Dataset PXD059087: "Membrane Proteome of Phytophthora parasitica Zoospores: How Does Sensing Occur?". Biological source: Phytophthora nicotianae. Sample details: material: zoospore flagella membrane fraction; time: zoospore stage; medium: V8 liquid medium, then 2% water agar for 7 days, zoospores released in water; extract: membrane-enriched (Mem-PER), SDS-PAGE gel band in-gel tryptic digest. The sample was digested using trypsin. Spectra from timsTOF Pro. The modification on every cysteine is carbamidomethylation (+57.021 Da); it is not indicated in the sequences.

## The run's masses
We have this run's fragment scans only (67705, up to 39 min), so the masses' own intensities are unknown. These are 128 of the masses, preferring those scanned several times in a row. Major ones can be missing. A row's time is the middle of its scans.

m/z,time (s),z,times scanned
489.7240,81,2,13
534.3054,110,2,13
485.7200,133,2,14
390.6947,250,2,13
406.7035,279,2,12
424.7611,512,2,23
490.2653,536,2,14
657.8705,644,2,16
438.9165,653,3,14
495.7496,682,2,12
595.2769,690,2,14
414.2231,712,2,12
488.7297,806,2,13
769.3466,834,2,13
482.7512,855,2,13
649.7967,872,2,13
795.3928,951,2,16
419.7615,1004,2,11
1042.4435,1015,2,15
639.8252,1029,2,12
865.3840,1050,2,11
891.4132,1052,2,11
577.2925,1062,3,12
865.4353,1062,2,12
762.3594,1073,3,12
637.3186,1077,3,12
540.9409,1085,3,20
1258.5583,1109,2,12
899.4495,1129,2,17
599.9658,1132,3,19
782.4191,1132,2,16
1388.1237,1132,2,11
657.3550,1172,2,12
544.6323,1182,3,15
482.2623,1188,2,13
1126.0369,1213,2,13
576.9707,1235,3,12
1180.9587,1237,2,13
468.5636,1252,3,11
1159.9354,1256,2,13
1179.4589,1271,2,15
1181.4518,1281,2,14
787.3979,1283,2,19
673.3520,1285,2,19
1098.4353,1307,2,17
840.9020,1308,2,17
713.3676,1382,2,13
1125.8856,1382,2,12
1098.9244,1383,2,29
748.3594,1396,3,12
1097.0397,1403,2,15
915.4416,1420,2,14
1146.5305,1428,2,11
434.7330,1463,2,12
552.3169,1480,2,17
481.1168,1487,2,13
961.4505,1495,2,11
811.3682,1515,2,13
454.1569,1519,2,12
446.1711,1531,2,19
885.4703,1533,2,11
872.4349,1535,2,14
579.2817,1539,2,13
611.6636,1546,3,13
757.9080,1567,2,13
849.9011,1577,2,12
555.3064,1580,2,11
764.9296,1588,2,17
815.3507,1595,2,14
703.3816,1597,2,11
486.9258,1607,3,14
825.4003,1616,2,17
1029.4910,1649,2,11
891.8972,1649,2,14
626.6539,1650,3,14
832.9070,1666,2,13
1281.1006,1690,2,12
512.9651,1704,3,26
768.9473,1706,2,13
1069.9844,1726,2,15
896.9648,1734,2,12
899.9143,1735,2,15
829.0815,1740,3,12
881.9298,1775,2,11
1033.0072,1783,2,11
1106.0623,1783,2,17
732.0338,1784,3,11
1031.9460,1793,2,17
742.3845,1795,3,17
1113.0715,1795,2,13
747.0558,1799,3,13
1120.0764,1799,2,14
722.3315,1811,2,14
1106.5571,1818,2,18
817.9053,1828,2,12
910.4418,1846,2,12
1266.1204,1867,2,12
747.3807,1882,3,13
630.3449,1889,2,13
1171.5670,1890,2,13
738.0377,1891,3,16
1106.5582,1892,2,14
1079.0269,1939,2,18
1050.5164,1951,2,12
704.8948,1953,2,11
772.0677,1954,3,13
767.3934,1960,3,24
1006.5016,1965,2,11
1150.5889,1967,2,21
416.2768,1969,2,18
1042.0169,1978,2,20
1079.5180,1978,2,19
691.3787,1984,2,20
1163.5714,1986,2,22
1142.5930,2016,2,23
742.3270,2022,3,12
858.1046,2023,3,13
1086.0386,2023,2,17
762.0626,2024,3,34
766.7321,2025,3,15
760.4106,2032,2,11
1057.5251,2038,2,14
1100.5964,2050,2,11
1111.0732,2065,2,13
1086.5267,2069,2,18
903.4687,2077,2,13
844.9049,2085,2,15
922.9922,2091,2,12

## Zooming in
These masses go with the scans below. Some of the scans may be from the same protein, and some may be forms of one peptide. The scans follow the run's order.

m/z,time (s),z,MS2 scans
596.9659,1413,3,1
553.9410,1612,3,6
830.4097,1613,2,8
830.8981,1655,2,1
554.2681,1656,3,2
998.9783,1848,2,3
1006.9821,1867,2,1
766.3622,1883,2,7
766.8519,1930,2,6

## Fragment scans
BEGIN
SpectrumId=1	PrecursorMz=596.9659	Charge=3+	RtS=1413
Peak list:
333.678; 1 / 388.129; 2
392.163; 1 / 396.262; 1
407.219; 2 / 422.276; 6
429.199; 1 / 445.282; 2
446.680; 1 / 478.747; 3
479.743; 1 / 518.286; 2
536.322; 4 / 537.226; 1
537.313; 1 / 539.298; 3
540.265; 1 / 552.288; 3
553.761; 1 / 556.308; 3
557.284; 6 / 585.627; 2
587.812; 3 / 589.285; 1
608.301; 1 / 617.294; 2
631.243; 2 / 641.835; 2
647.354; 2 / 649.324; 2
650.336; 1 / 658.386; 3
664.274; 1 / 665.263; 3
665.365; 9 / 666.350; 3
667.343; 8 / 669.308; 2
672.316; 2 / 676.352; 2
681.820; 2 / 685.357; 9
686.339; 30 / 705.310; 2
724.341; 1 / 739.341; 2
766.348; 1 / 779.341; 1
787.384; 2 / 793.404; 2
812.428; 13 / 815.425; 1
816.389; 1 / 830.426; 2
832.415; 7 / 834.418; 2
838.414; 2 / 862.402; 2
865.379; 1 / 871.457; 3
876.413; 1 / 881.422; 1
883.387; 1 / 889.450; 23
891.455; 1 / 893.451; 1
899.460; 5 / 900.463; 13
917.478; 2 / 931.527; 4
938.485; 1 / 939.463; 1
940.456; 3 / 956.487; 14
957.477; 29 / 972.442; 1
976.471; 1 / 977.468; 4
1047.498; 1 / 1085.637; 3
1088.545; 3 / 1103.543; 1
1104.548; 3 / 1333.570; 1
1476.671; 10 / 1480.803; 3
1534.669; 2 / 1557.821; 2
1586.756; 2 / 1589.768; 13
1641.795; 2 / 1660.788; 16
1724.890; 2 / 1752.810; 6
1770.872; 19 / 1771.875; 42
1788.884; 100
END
Suggested sequence: KAIDQ(+0.98)EFGSFENFKK
Est. probability: 0.55
Also possible: KAIDQEFGSFENFKK isolated at M+1, probability 0.25
Peak labels for the leading candidate:
- 1788.88: precursor
- 686.34: b6
- 1660.79: y14
- 956.49: y8
- 812.43: y6
- 1589.77: y13
- 1476.67: y12
- 665.37: y5
- 422.28: y3
- 557.28: b5
- 899.46: y7
- 536.32: y4
- 977.47: b9
- 552.29: y9++
- 478.75: y8++
- 647.35: y5-H2O
- 672.32: y11-H2O++
- 669.31: b6-NH3
- 553.76: b10-H2O++
- 429.20: int(AIDQ(+0.98))
- 816.39: b7-NH3
- 939.46: y8-NH3
- 1103.54: y9
- 938.49: y8-H2O
- 540.27: b5-NH3

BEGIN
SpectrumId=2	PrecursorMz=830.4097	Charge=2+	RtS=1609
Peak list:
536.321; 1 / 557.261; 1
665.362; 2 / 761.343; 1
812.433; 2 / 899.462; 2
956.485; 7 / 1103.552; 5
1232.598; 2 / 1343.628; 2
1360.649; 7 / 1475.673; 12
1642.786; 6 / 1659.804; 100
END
Suggested sequence: AIDQEFGSFENFKK
Est. probability: 0.99
Peak labels:
- 1659.80: precursor
- 1475.67: y12
- 956.49: y8
- 1360.65: y11
- 1103.55: y9
- 899.46: y7
- 1232.60: y10
- 1343.63: y11-NH3
- 812.43: y6
- 665.36: y5
- 536.32: y4
- 557.26: b5
- 761.34: b7

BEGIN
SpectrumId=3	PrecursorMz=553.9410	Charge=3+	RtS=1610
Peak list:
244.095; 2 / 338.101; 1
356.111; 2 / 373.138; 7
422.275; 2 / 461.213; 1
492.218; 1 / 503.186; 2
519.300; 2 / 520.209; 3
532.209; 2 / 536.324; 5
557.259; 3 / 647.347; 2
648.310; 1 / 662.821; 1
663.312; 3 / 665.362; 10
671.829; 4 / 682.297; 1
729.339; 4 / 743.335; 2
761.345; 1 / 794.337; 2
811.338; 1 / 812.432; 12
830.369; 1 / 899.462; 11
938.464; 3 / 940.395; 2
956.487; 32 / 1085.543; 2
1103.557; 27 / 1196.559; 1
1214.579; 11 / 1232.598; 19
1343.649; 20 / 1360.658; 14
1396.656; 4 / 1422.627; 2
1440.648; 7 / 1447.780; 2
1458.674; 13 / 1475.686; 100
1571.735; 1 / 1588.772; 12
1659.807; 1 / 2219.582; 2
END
Same neutral mass as scan 2, in a different charge state and at about the same time. Shared peaks include scan 2's y5, y6, y7, y8, y9, y10, y11 and y12.
Suggested sequence: AIDQEFGSFENFKK
Est. probability: 0.99
Peak labels:
- 1475.69: y12
- 956.49: y8
- 1103.56: y9
- 1232.60: y10
- 1360.66: y11
- 812.43: y6
- 1588.77: y13
- 1214.58: y10-H2O
- 899.46: y7
- 665.36: y5
- 373.14: int(DQE)
- 536.32: y4
- 729.34: y12-H2O++
- 671.83: y11-H2O++
- 520.21: int(DQEF)
- 557.26: b5
- 1085.54: y9-H2O
- 647.35: y5-H2O
- 244.10: int(DQ)
- 519.30: y4-NH3
- 743.34: b7-H2O
- 422.28: y3
- 761.35: b7
- 1659.81: precursor
- 1571.74: y13-NH3
- 830.37: b8-H2O

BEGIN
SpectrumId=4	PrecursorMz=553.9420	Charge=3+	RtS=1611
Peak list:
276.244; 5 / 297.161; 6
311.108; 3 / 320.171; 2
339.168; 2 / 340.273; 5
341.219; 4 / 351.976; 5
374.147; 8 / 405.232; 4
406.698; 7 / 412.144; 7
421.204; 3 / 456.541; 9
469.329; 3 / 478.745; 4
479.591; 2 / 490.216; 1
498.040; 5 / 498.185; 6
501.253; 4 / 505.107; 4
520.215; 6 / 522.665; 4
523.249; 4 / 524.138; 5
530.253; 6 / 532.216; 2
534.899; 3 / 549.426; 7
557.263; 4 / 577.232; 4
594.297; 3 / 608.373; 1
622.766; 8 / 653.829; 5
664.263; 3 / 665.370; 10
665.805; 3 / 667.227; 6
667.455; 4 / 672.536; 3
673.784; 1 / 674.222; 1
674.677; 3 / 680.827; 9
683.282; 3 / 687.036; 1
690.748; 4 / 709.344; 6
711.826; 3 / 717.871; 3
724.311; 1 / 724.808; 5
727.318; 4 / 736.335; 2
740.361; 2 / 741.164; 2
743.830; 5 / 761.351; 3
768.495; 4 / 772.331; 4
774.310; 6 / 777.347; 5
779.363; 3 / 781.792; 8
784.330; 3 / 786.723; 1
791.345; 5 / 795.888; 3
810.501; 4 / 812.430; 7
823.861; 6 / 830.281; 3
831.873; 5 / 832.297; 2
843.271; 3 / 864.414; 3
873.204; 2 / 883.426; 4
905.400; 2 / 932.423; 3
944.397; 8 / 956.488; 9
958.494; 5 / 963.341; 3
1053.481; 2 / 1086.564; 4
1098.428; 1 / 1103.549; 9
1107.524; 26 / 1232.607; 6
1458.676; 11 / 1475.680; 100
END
The same neutral mass as scan 2, in a different charge state and at about the same time. The peaks in common include scan 2's b5, b7, y5, y6, y8, y9, y10 and y12.
Suggested sequence: AIDQEFGSFENFKK
Est. probability: 0.99
Peak labels:
- 1475.68: y12
- 1458.68: y12-NH3
- 665.37: y5
- 956.49: y8
- 1103.55: y9
- 680.83: y11++
- 812.43: y6
- 1232.61: y10
- 478.75: y8++
- 557.26: b5
- 761.35: b7

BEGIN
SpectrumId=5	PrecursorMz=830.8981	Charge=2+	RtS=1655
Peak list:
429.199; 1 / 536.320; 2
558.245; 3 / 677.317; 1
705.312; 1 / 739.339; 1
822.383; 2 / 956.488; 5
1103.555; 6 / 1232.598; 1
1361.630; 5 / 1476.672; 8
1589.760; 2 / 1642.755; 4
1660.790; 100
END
Against scan 2, this peptide measures about 0.98 Da heavier. The peaks in common include that scan's y4, y8, y9 and y10. Shifted by that mass: that scan's b5 to 558.25, y11 to 1361.63, y12 to 1476.67.
Suggested sequence: AIDQ(+0.98)EFGSFENFKK
Est. probability: 0.99
Peak labels:
- 1660.79: precursor
- 1476.67: y12
- 1103.56: y9
- 956.49: y8
- 1361.63: y11
- 558.25: b5
- 822.38: precursor-NH3++
- 1589.76: y13
- 536.32: y4
- 677.32: a6
- 705.31: b6
- 1232.60: y10
- 429.20: b4

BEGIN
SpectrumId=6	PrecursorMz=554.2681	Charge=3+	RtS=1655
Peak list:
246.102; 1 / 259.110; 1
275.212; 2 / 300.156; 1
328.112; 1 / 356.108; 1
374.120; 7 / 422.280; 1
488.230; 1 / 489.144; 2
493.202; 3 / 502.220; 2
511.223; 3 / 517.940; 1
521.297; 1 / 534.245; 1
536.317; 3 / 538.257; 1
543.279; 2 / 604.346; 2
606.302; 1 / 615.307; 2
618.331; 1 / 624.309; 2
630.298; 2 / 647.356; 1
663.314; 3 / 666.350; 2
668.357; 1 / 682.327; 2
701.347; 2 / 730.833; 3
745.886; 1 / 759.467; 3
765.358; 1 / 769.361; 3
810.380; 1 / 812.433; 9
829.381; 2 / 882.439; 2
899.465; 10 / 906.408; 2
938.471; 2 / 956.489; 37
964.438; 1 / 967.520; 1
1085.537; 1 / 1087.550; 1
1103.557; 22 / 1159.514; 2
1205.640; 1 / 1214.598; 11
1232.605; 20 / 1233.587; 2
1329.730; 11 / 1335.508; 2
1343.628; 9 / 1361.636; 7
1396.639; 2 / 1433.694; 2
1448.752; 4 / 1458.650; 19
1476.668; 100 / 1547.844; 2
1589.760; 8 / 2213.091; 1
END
Same neutral mass as scan 5, in a different charge state and at about the same time. The peaks in common include that scan's y4, y8, y9, y10, y11, y12 and y13.
Suggested sequence: AIDQ(+0.98)EFGSFENFKK
Est. probability: 0.95
Peak labels:
- 1476.67: y12
- 956.49: y8
- 1103.56: y9
- 1232.61: y10
- 1458.65: y12-H2O
- 1214.60: y10-H2O
- 899.47: y7
- 812.43: y6
- 1343.63: y11-H2O
- 1589.76: y13
- 1361.64: y11
- 374.12: int(DQ(+0.98)E)
- 536.32: y4
- 275.21: y2
- 938.47: y8-H2O
- 882.44: y7-NH3
- 543.28: y9-H2O++
- 422.28: y3
- 647.36: y5-H2O
- 300.16: b3
- 1085.54: y9-H2O
- 356.11: int(DQ(+0.98)E-H2O)

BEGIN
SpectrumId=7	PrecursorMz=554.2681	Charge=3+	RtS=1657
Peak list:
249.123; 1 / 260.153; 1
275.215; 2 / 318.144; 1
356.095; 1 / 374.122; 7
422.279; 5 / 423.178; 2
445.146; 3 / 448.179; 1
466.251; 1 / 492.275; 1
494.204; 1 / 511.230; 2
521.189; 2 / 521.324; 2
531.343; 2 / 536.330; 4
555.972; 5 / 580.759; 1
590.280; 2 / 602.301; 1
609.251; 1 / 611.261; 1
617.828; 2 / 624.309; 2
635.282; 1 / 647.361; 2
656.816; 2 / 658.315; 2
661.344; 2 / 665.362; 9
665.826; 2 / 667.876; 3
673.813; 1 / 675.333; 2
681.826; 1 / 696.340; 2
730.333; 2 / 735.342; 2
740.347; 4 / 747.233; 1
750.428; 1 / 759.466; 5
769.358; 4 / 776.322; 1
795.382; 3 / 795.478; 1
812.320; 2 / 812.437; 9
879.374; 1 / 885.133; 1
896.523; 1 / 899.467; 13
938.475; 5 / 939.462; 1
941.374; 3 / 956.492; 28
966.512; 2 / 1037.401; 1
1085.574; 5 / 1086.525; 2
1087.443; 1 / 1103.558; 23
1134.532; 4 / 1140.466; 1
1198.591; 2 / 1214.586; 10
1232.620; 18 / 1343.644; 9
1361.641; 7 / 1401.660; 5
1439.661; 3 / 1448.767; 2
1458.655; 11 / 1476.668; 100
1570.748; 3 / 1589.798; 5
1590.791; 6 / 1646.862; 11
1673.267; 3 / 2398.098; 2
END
The same precursor as scan 6 and at about the same time. Recurring here: that scan's y4, y6, y7, y8, y9, y10, y11 and y12.
Suggested sequence: AIDQ(+0.98)EFGSFENFKK
Est. probability: 0.98
Peak labels:
- 1476.67: y12
- 956.49: y8
- 1103.56: y9
- 1232.62: y10
- 899.47: y7
- 1458.66: y12-H2O
- 1214.59: y10-H2O
- 812.44: y6
- 665.36: y5
- 1343.64: y11-H2O
- 374.12: int(DQ(+0.98)E)
- 1361.64: y11
- 422.28: y3
- 938.48: y8-H2O
- 536.33: y4
- 795.38: y13++
- 1086.53: y9-NH3
- 521.19: int(DQ(+0.98)EF)
- 647.36: y5-H2O
- 730.33: y12-NH3++
- 939.46: y8-NH3
- 260.15: y4-NH3++

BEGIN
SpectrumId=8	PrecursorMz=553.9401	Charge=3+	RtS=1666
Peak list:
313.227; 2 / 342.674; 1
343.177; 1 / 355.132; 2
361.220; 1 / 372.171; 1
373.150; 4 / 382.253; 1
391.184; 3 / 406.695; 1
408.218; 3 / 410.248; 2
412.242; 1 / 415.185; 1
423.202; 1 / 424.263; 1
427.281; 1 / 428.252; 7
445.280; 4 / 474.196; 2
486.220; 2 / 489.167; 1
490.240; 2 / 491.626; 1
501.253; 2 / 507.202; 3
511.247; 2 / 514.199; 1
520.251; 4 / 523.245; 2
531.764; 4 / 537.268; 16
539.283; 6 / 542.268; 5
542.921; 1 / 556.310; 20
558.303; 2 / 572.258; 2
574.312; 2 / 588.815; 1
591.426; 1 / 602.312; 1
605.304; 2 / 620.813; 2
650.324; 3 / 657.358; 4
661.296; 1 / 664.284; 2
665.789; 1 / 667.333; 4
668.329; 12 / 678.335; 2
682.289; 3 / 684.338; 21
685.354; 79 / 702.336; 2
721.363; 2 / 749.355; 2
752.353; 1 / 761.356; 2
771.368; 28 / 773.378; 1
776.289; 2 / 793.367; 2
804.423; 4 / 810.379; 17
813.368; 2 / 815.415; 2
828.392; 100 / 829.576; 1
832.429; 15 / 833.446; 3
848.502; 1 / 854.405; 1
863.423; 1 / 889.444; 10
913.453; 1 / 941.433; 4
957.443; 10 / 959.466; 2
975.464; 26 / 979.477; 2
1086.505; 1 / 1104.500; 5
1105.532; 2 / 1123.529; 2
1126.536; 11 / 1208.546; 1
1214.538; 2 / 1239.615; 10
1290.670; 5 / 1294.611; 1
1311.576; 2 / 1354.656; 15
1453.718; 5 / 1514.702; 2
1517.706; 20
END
Suggested sequence: KAIDQEFGSFENFK
Est. probability: 0.99
Peak labels:
- 828.39: y7
- 685.35: b6
- 771.37: y6
- 975.46: y8
- 684.34: y5
- 556.31: b5
- 810.38: y7-H2O
- 537.27: y4
- 832.43: b7
- 668.33: b6-NH3
- 957.44: y8-H2O
- 889.44: b8
- 428.25: b4
- 539.28: b5-NH3
- 1104.50: y9
- 804.42: a7
- 667.33: b6-H2O
- 657.36: a6
- 408.22: y3
- 486.22: int(IDQE)
- 1514.70: y13-NH3
- 1214.54: y10-H2O
- 410.25: b4-H2O
- 313.23: b3
- 1105.53: b10-H2O
- 1123.53: b10
- 959.47: b9-NH3
- 665.79: y11-NH3++
- 343.18: b6++
- 1086.51: y9-H2O
- 342.67: y5++

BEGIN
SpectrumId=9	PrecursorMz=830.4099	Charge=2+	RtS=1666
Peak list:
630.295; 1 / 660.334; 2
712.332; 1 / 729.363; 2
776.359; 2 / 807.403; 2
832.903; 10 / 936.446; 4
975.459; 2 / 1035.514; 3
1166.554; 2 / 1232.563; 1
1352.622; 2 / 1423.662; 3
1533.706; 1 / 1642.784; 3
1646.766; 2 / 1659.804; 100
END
Suggested sequence: KAIDQEFGSFENFK
Est. probability: 0.60
Peak labels:
- 1659.80: precursor
- 975.46: y8
- 1232.56: y10

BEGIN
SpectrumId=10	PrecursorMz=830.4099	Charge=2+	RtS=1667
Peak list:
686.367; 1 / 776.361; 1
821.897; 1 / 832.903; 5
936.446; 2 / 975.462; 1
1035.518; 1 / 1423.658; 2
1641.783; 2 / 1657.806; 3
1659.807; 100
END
Suggested sequence: KAIDQEFGSFENFK
Est. probability: 0.60
Peak labels:
- 1659.81: precursor
- 975.46: y8
- 821.90: precursor-NH3++

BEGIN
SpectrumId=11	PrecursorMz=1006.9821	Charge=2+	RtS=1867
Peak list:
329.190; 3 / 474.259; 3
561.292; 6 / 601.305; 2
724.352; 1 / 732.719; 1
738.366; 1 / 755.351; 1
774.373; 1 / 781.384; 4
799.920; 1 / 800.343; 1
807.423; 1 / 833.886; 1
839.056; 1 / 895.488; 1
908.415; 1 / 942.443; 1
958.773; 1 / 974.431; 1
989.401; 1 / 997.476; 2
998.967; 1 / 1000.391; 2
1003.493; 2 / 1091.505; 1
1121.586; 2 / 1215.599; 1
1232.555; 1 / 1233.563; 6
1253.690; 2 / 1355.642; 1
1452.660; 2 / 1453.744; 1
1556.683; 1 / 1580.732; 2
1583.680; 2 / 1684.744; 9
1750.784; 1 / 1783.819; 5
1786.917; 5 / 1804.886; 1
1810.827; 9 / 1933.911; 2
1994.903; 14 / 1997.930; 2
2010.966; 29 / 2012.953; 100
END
Suggested sequence: SAAVQGSGW(+31.99)GWLGYSPETK
Est. probability: 0.45
Also possible: SAAVQGSGWGW(+31.99)LGYSPETK, probability 0.45
Peak labels for the leading candidate:
- 2012.95: precursor
- 1684.74: y15
- 561.29: y5
- 1783.82: y16
- 781.38: y7
- 474.26: y4
- 1452.66: b14
- 601.31: b7
- 1556.68: y14
- 1232.56: b12
- 833.89: y15-H2O++
- 724.35: y6
- 1355.64: y11

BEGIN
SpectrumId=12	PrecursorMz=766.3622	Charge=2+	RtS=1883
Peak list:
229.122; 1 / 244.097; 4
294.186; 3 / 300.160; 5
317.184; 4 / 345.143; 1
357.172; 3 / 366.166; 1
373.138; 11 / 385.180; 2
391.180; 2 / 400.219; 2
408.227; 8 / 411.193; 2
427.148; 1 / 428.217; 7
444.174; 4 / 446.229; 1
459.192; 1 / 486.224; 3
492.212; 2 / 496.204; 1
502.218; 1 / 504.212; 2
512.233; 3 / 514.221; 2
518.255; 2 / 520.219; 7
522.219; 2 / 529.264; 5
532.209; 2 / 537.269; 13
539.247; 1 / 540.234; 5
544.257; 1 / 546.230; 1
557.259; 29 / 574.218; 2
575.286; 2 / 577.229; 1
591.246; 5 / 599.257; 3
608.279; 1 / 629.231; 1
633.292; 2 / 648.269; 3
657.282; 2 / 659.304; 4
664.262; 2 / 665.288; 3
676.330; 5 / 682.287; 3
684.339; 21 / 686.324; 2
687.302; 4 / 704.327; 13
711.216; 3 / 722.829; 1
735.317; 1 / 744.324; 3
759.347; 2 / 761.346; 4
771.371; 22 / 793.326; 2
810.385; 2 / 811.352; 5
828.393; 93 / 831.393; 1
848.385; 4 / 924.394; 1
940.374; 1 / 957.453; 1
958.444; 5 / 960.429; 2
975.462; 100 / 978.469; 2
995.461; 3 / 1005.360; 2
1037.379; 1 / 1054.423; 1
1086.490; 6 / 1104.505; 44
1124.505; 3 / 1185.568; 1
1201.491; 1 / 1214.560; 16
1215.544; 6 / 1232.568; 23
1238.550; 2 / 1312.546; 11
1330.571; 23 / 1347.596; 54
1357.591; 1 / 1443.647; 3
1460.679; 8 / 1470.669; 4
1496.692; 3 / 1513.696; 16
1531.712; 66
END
Against scan 8, the neutral mass is about 128.09 Da lighter. Recurring here: scan 8's y3, y4, y5, y6, y7, y8 and y9. Shifted by that mass: that scan's b4 to 300.16 (b3 here), b5 to 428.22 (b4 here), b6 to 557.26 (b5 here), b7 to 704.33 (b6 here), b8 to 761.35 (b7 here).
Suggested sequence: AIDQEFGSFENFK
Est. probability: 0.99
Peak labels:
- 975.46: y8
- 828.39: y7
- 1531.71: precursor
- 1347.60: y11
- 1104.51: y9
- 557.26: b5
- 1330.57: y11-NH3
- 1232.57: y10
- 771.37: y6
- 684.34: y5
- 1214.56: y10-H2O
- 537.27: y4
- 704.33: b6
- 373.14: int(DQE)
- 408.23: y3
- 1460.68: y12
- 428.22: b4
- 1086.49: y9-H2O
- 1215.54: y10-NH3
- 540.23: b5-NH3
- 529.26: a5
- 676.33: a6
- 300.16: b3
- 958.44: y8-NH3
- 848.39: b8
- 687.30: b6-NH3
- 761.35: b7
- 665.29: y11-H2O++
- 1443.65: y12-NH3
- 1124.51: b10
- 995.46: b9
- 294.19: y2
- 744.32: b7-NH3
- 486.22: int(IDQE)
- 1238.55: b11
- 400.22: a4
- 686.32: b6-H2O
- 411.19: b4-NH3
- 810.39: y7-H2O
- 539.25: b5-H2O
- 957.45: y8-H2O
- 608.28: y10-NH3++
- 229.12: int(ID)

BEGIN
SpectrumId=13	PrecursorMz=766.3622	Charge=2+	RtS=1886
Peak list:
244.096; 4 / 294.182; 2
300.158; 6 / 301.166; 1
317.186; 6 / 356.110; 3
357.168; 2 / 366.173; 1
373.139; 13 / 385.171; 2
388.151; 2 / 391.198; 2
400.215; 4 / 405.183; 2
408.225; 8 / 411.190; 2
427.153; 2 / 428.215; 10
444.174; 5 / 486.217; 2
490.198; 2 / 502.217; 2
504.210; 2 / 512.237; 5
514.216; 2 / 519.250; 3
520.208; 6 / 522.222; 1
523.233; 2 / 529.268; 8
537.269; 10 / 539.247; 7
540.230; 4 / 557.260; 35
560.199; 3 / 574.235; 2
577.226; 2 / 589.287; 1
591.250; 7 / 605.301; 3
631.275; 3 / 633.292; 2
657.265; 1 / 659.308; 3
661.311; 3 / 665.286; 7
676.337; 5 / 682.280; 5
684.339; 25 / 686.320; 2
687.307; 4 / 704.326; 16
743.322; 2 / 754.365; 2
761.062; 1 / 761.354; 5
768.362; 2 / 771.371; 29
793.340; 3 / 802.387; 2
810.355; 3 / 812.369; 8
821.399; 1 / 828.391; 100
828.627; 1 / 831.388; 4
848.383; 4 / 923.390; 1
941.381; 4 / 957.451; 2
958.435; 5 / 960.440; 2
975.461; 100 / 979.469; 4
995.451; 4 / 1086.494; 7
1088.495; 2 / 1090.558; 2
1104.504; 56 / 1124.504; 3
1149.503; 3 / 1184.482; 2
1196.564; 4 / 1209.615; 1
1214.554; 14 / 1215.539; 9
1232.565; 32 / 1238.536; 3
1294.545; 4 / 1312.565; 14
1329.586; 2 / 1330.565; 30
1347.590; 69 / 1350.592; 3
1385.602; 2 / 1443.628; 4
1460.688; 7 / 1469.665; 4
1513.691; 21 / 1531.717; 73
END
Same precursor as scan 12 and at about the same time. Recurring here: scan 12's y5, y6, y7, y8, y9, y10, y11 and y12.
Suggested sequence: AIDQEFGSFENFK
Est. probability: 0.99
Peak labels:
- 975.46: y8
- 828.39: y7
- 1531.72: precursor
- 1347.59: y11
- 1104.50: y9
- 557.26: b5
- 1232.57: y10
- 1330.57: y11-NH3
- 771.37: y6
- 684.34: y5
- 704.33: b6
- 1214.55: y10-H2O
- 373.14: int(DQE)
- 428.22: b4
- 537.27: y4
- 1215.54: y10-NH3
- 408.23: y3
- 529.27: a5
- 1460.69: y12
- 1086.49: y9-H2O
- 539.25: b5-H2O
- 300.16: b3
- 520.21: int(DQEF)
- 761.35: b7
- 676.34: a6
- 958.44: y8-NH3
- 540.23: b5-NH3
- 995.45: b9
- 244.10: int(DQ)
- 687.31: b6-NH3
- 848.38: b8
- 1124.50: b10
- 1238.54: b11
- 391.20: y3-NH3
- 411.19: b4-NH3
- 294.18: y2
- 686.32: b6-H2O
- 1329.59: y11-H2O
- 957.45: y8-H2O
- 1385.60: b12

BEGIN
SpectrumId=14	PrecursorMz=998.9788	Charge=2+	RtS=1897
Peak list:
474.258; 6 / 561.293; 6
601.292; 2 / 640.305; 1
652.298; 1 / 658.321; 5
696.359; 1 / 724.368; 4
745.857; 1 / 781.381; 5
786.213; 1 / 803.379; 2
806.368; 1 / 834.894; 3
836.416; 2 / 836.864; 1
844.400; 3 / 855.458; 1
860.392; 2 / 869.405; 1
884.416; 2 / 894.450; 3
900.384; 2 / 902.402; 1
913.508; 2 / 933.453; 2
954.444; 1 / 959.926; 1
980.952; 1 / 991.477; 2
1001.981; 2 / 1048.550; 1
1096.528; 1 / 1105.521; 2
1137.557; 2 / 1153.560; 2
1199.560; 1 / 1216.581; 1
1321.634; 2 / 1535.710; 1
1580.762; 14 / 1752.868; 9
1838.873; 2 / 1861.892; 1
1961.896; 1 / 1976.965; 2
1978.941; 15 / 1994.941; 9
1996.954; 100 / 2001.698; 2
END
Suggested sequence: SAAVQGSGWGW(+15.99)LGYSPETK
Est. probability: 0.65
Also possible: SAAVQGSGW(+15.99)GWLGYSPETK, probability 0.10
Peak labels for the leading candidate:
- 1996.95: precursor
- 474.26: y4
- 561.29: y5
- 781.38: y7
- 658.32: b8
- 724.37: y6
- 844.40: b9
- 894.45: y8
- 834.89: y15++
- 884.42: y16++
- 1321.63: y11-H2O
- 1153.56: y10
- 1838.87: y17
- 601.29: b7
- 1216.58: b12
- 1199.56: b12-NH3
- 1096.53: y9
- 640.31: b8-H2O

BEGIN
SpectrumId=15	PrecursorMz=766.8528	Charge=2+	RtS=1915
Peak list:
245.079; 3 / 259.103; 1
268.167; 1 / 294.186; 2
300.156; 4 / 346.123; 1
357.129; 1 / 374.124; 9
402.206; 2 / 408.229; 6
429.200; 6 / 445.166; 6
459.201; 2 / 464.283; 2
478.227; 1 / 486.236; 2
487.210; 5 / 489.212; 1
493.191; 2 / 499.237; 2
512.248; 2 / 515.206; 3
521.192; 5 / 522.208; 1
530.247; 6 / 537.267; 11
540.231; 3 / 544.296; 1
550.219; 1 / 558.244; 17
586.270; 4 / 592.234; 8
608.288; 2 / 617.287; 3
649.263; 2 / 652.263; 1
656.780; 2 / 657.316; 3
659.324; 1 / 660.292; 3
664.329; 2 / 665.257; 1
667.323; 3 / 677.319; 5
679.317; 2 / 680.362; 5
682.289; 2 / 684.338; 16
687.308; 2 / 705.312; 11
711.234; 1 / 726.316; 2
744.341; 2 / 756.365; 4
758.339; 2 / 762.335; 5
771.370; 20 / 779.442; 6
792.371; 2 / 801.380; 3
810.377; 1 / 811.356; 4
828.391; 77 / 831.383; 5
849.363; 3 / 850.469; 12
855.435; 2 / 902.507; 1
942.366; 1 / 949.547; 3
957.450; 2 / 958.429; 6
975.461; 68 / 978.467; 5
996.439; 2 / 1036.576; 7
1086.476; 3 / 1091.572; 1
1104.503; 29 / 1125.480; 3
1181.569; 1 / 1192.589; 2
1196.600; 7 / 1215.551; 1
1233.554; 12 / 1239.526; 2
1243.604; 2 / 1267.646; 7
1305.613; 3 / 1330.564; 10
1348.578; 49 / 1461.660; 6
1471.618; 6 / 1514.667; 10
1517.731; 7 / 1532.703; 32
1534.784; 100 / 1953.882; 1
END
Relative to scan 12, the neutral mass is about 0.98 Da heavier. The peaks in common include scan 12's y2, y3, y4, y5, y6, y7, y8 and y9. Shifted by that mass: that scan's b4 to 429.20, b5 to 558.24, b6 to 705.31, b7 to 762.34, b8 to 849.36.
Suggested sequence: AIDQ(+0.98)EFGSFENFK
Est. probability: 0.99
Peak labels:
- 828.39: y7
- 975.46: y8
- 1348.58: y11
- 1532.70: precursor
- 1104.50: y9
- 771.37: y6
- 558.24: b5
- 684.34: y5
- 1233.55: y10
- 705.31: b6
- 537.27: y4
- 1330.56: y11-H2O
- 374.12: int(DQ(+0.98)E)
- 408.23: y3
- 958.43: y8-NH3
- 530.25: a5
- 429.20: b4
- 1461.66: y12
- 762.34: b7
- 677.32: a6
- 521.19: int(DQ(+0.98)EF)
- 811.36: y7-NH3
- 300.16: b3
- 540.23: b5-H2O
- 245.08: int(DQ(+0.98))
- 1125.48: b10
- 849.36: b8
- 294.19: y2
- 1239.53: b11
- 996.44: b9
- 687.31: b6-H2O
- 758.34: precursor-NH3++
- 957.45: y8-H2O
- 1215.55: y10-H2O
- 810.38: y7-H2O

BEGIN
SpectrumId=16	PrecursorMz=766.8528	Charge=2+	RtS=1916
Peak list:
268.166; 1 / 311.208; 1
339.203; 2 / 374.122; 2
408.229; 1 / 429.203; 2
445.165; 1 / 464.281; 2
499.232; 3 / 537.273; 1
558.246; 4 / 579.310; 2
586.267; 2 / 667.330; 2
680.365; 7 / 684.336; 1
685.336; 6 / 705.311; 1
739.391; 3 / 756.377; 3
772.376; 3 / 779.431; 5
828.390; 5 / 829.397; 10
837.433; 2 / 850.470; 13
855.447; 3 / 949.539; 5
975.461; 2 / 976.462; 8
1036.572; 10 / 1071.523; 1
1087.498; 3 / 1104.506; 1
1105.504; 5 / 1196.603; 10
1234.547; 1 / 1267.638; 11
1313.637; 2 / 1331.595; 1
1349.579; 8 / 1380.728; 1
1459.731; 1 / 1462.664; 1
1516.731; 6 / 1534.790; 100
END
The same precursor as scan 15 and at about the same time. Shared peaks include scan 15's b5, b6, y3, y4, y5, y7, y8 and y9.
Suggested sequence: AIDQ(+0.98)EFGSFENFK
Est. probability: 0.85
Peak labels:
- 828.39: y7
- 558.25: b5
- 1087.50: y9-NH3
- 975.46: y8
- 429.20: b4
- 705.31: b6
- 684.34: y5
- 408.23: y3
- 1104.51: y9
- 537.27: y4

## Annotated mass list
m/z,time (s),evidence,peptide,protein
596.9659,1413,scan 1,KAIDQ(+0.98)EFGSFENFKK (uncertain),"Superoxide dismutase [Fe] (W2MI28), if the peptide is right"
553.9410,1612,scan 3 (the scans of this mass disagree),AIDQEFGSFENFKK,Superoxide dismutase [Fe] (W2MI28)
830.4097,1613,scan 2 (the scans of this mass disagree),AIDQEFGSFENFKK,Superoxide dismutase [Fe] (W2MI28)
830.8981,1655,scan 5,AIDQ(+0.98)EFGSFENFKK,Superoxide dismutase [Fe] (W2MI28)
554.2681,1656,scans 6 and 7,AIDQ(+0.98)EFGSFENFKK,Superoxide dismutase [Fe] (W2MI28)
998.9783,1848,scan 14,SAAVQGSGWGW(+15.99)LGYSPETK (uncertain),"Superoxide dismutase [Fe] (W2MI28), if the peptide is right"
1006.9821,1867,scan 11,SAAVQGSGW(+31.99)GWLGYSPETK (site uncertain),Superoxide dismutase [Fe] (W2MI28)
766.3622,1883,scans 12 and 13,AIDQEFGSFENFK,Superoxide dismutase [Fe] (W2MI28)
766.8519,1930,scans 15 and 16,AIDQ(+0.98)EFGSFENFK,Superoxide dismutase [Fe] (W2MI28)

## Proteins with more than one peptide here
- Scans 2, 3, 4, 5, 6, 7, 8, 11, 12, 13, 15 and 16: 4 peptides of Superoxide dismutase [Fe] (L914_17221, W2MI28). These scans cover residues 118-132 and 138-156 of its 302 residues. Scans 1, 9, 10 and 14 may belong here too.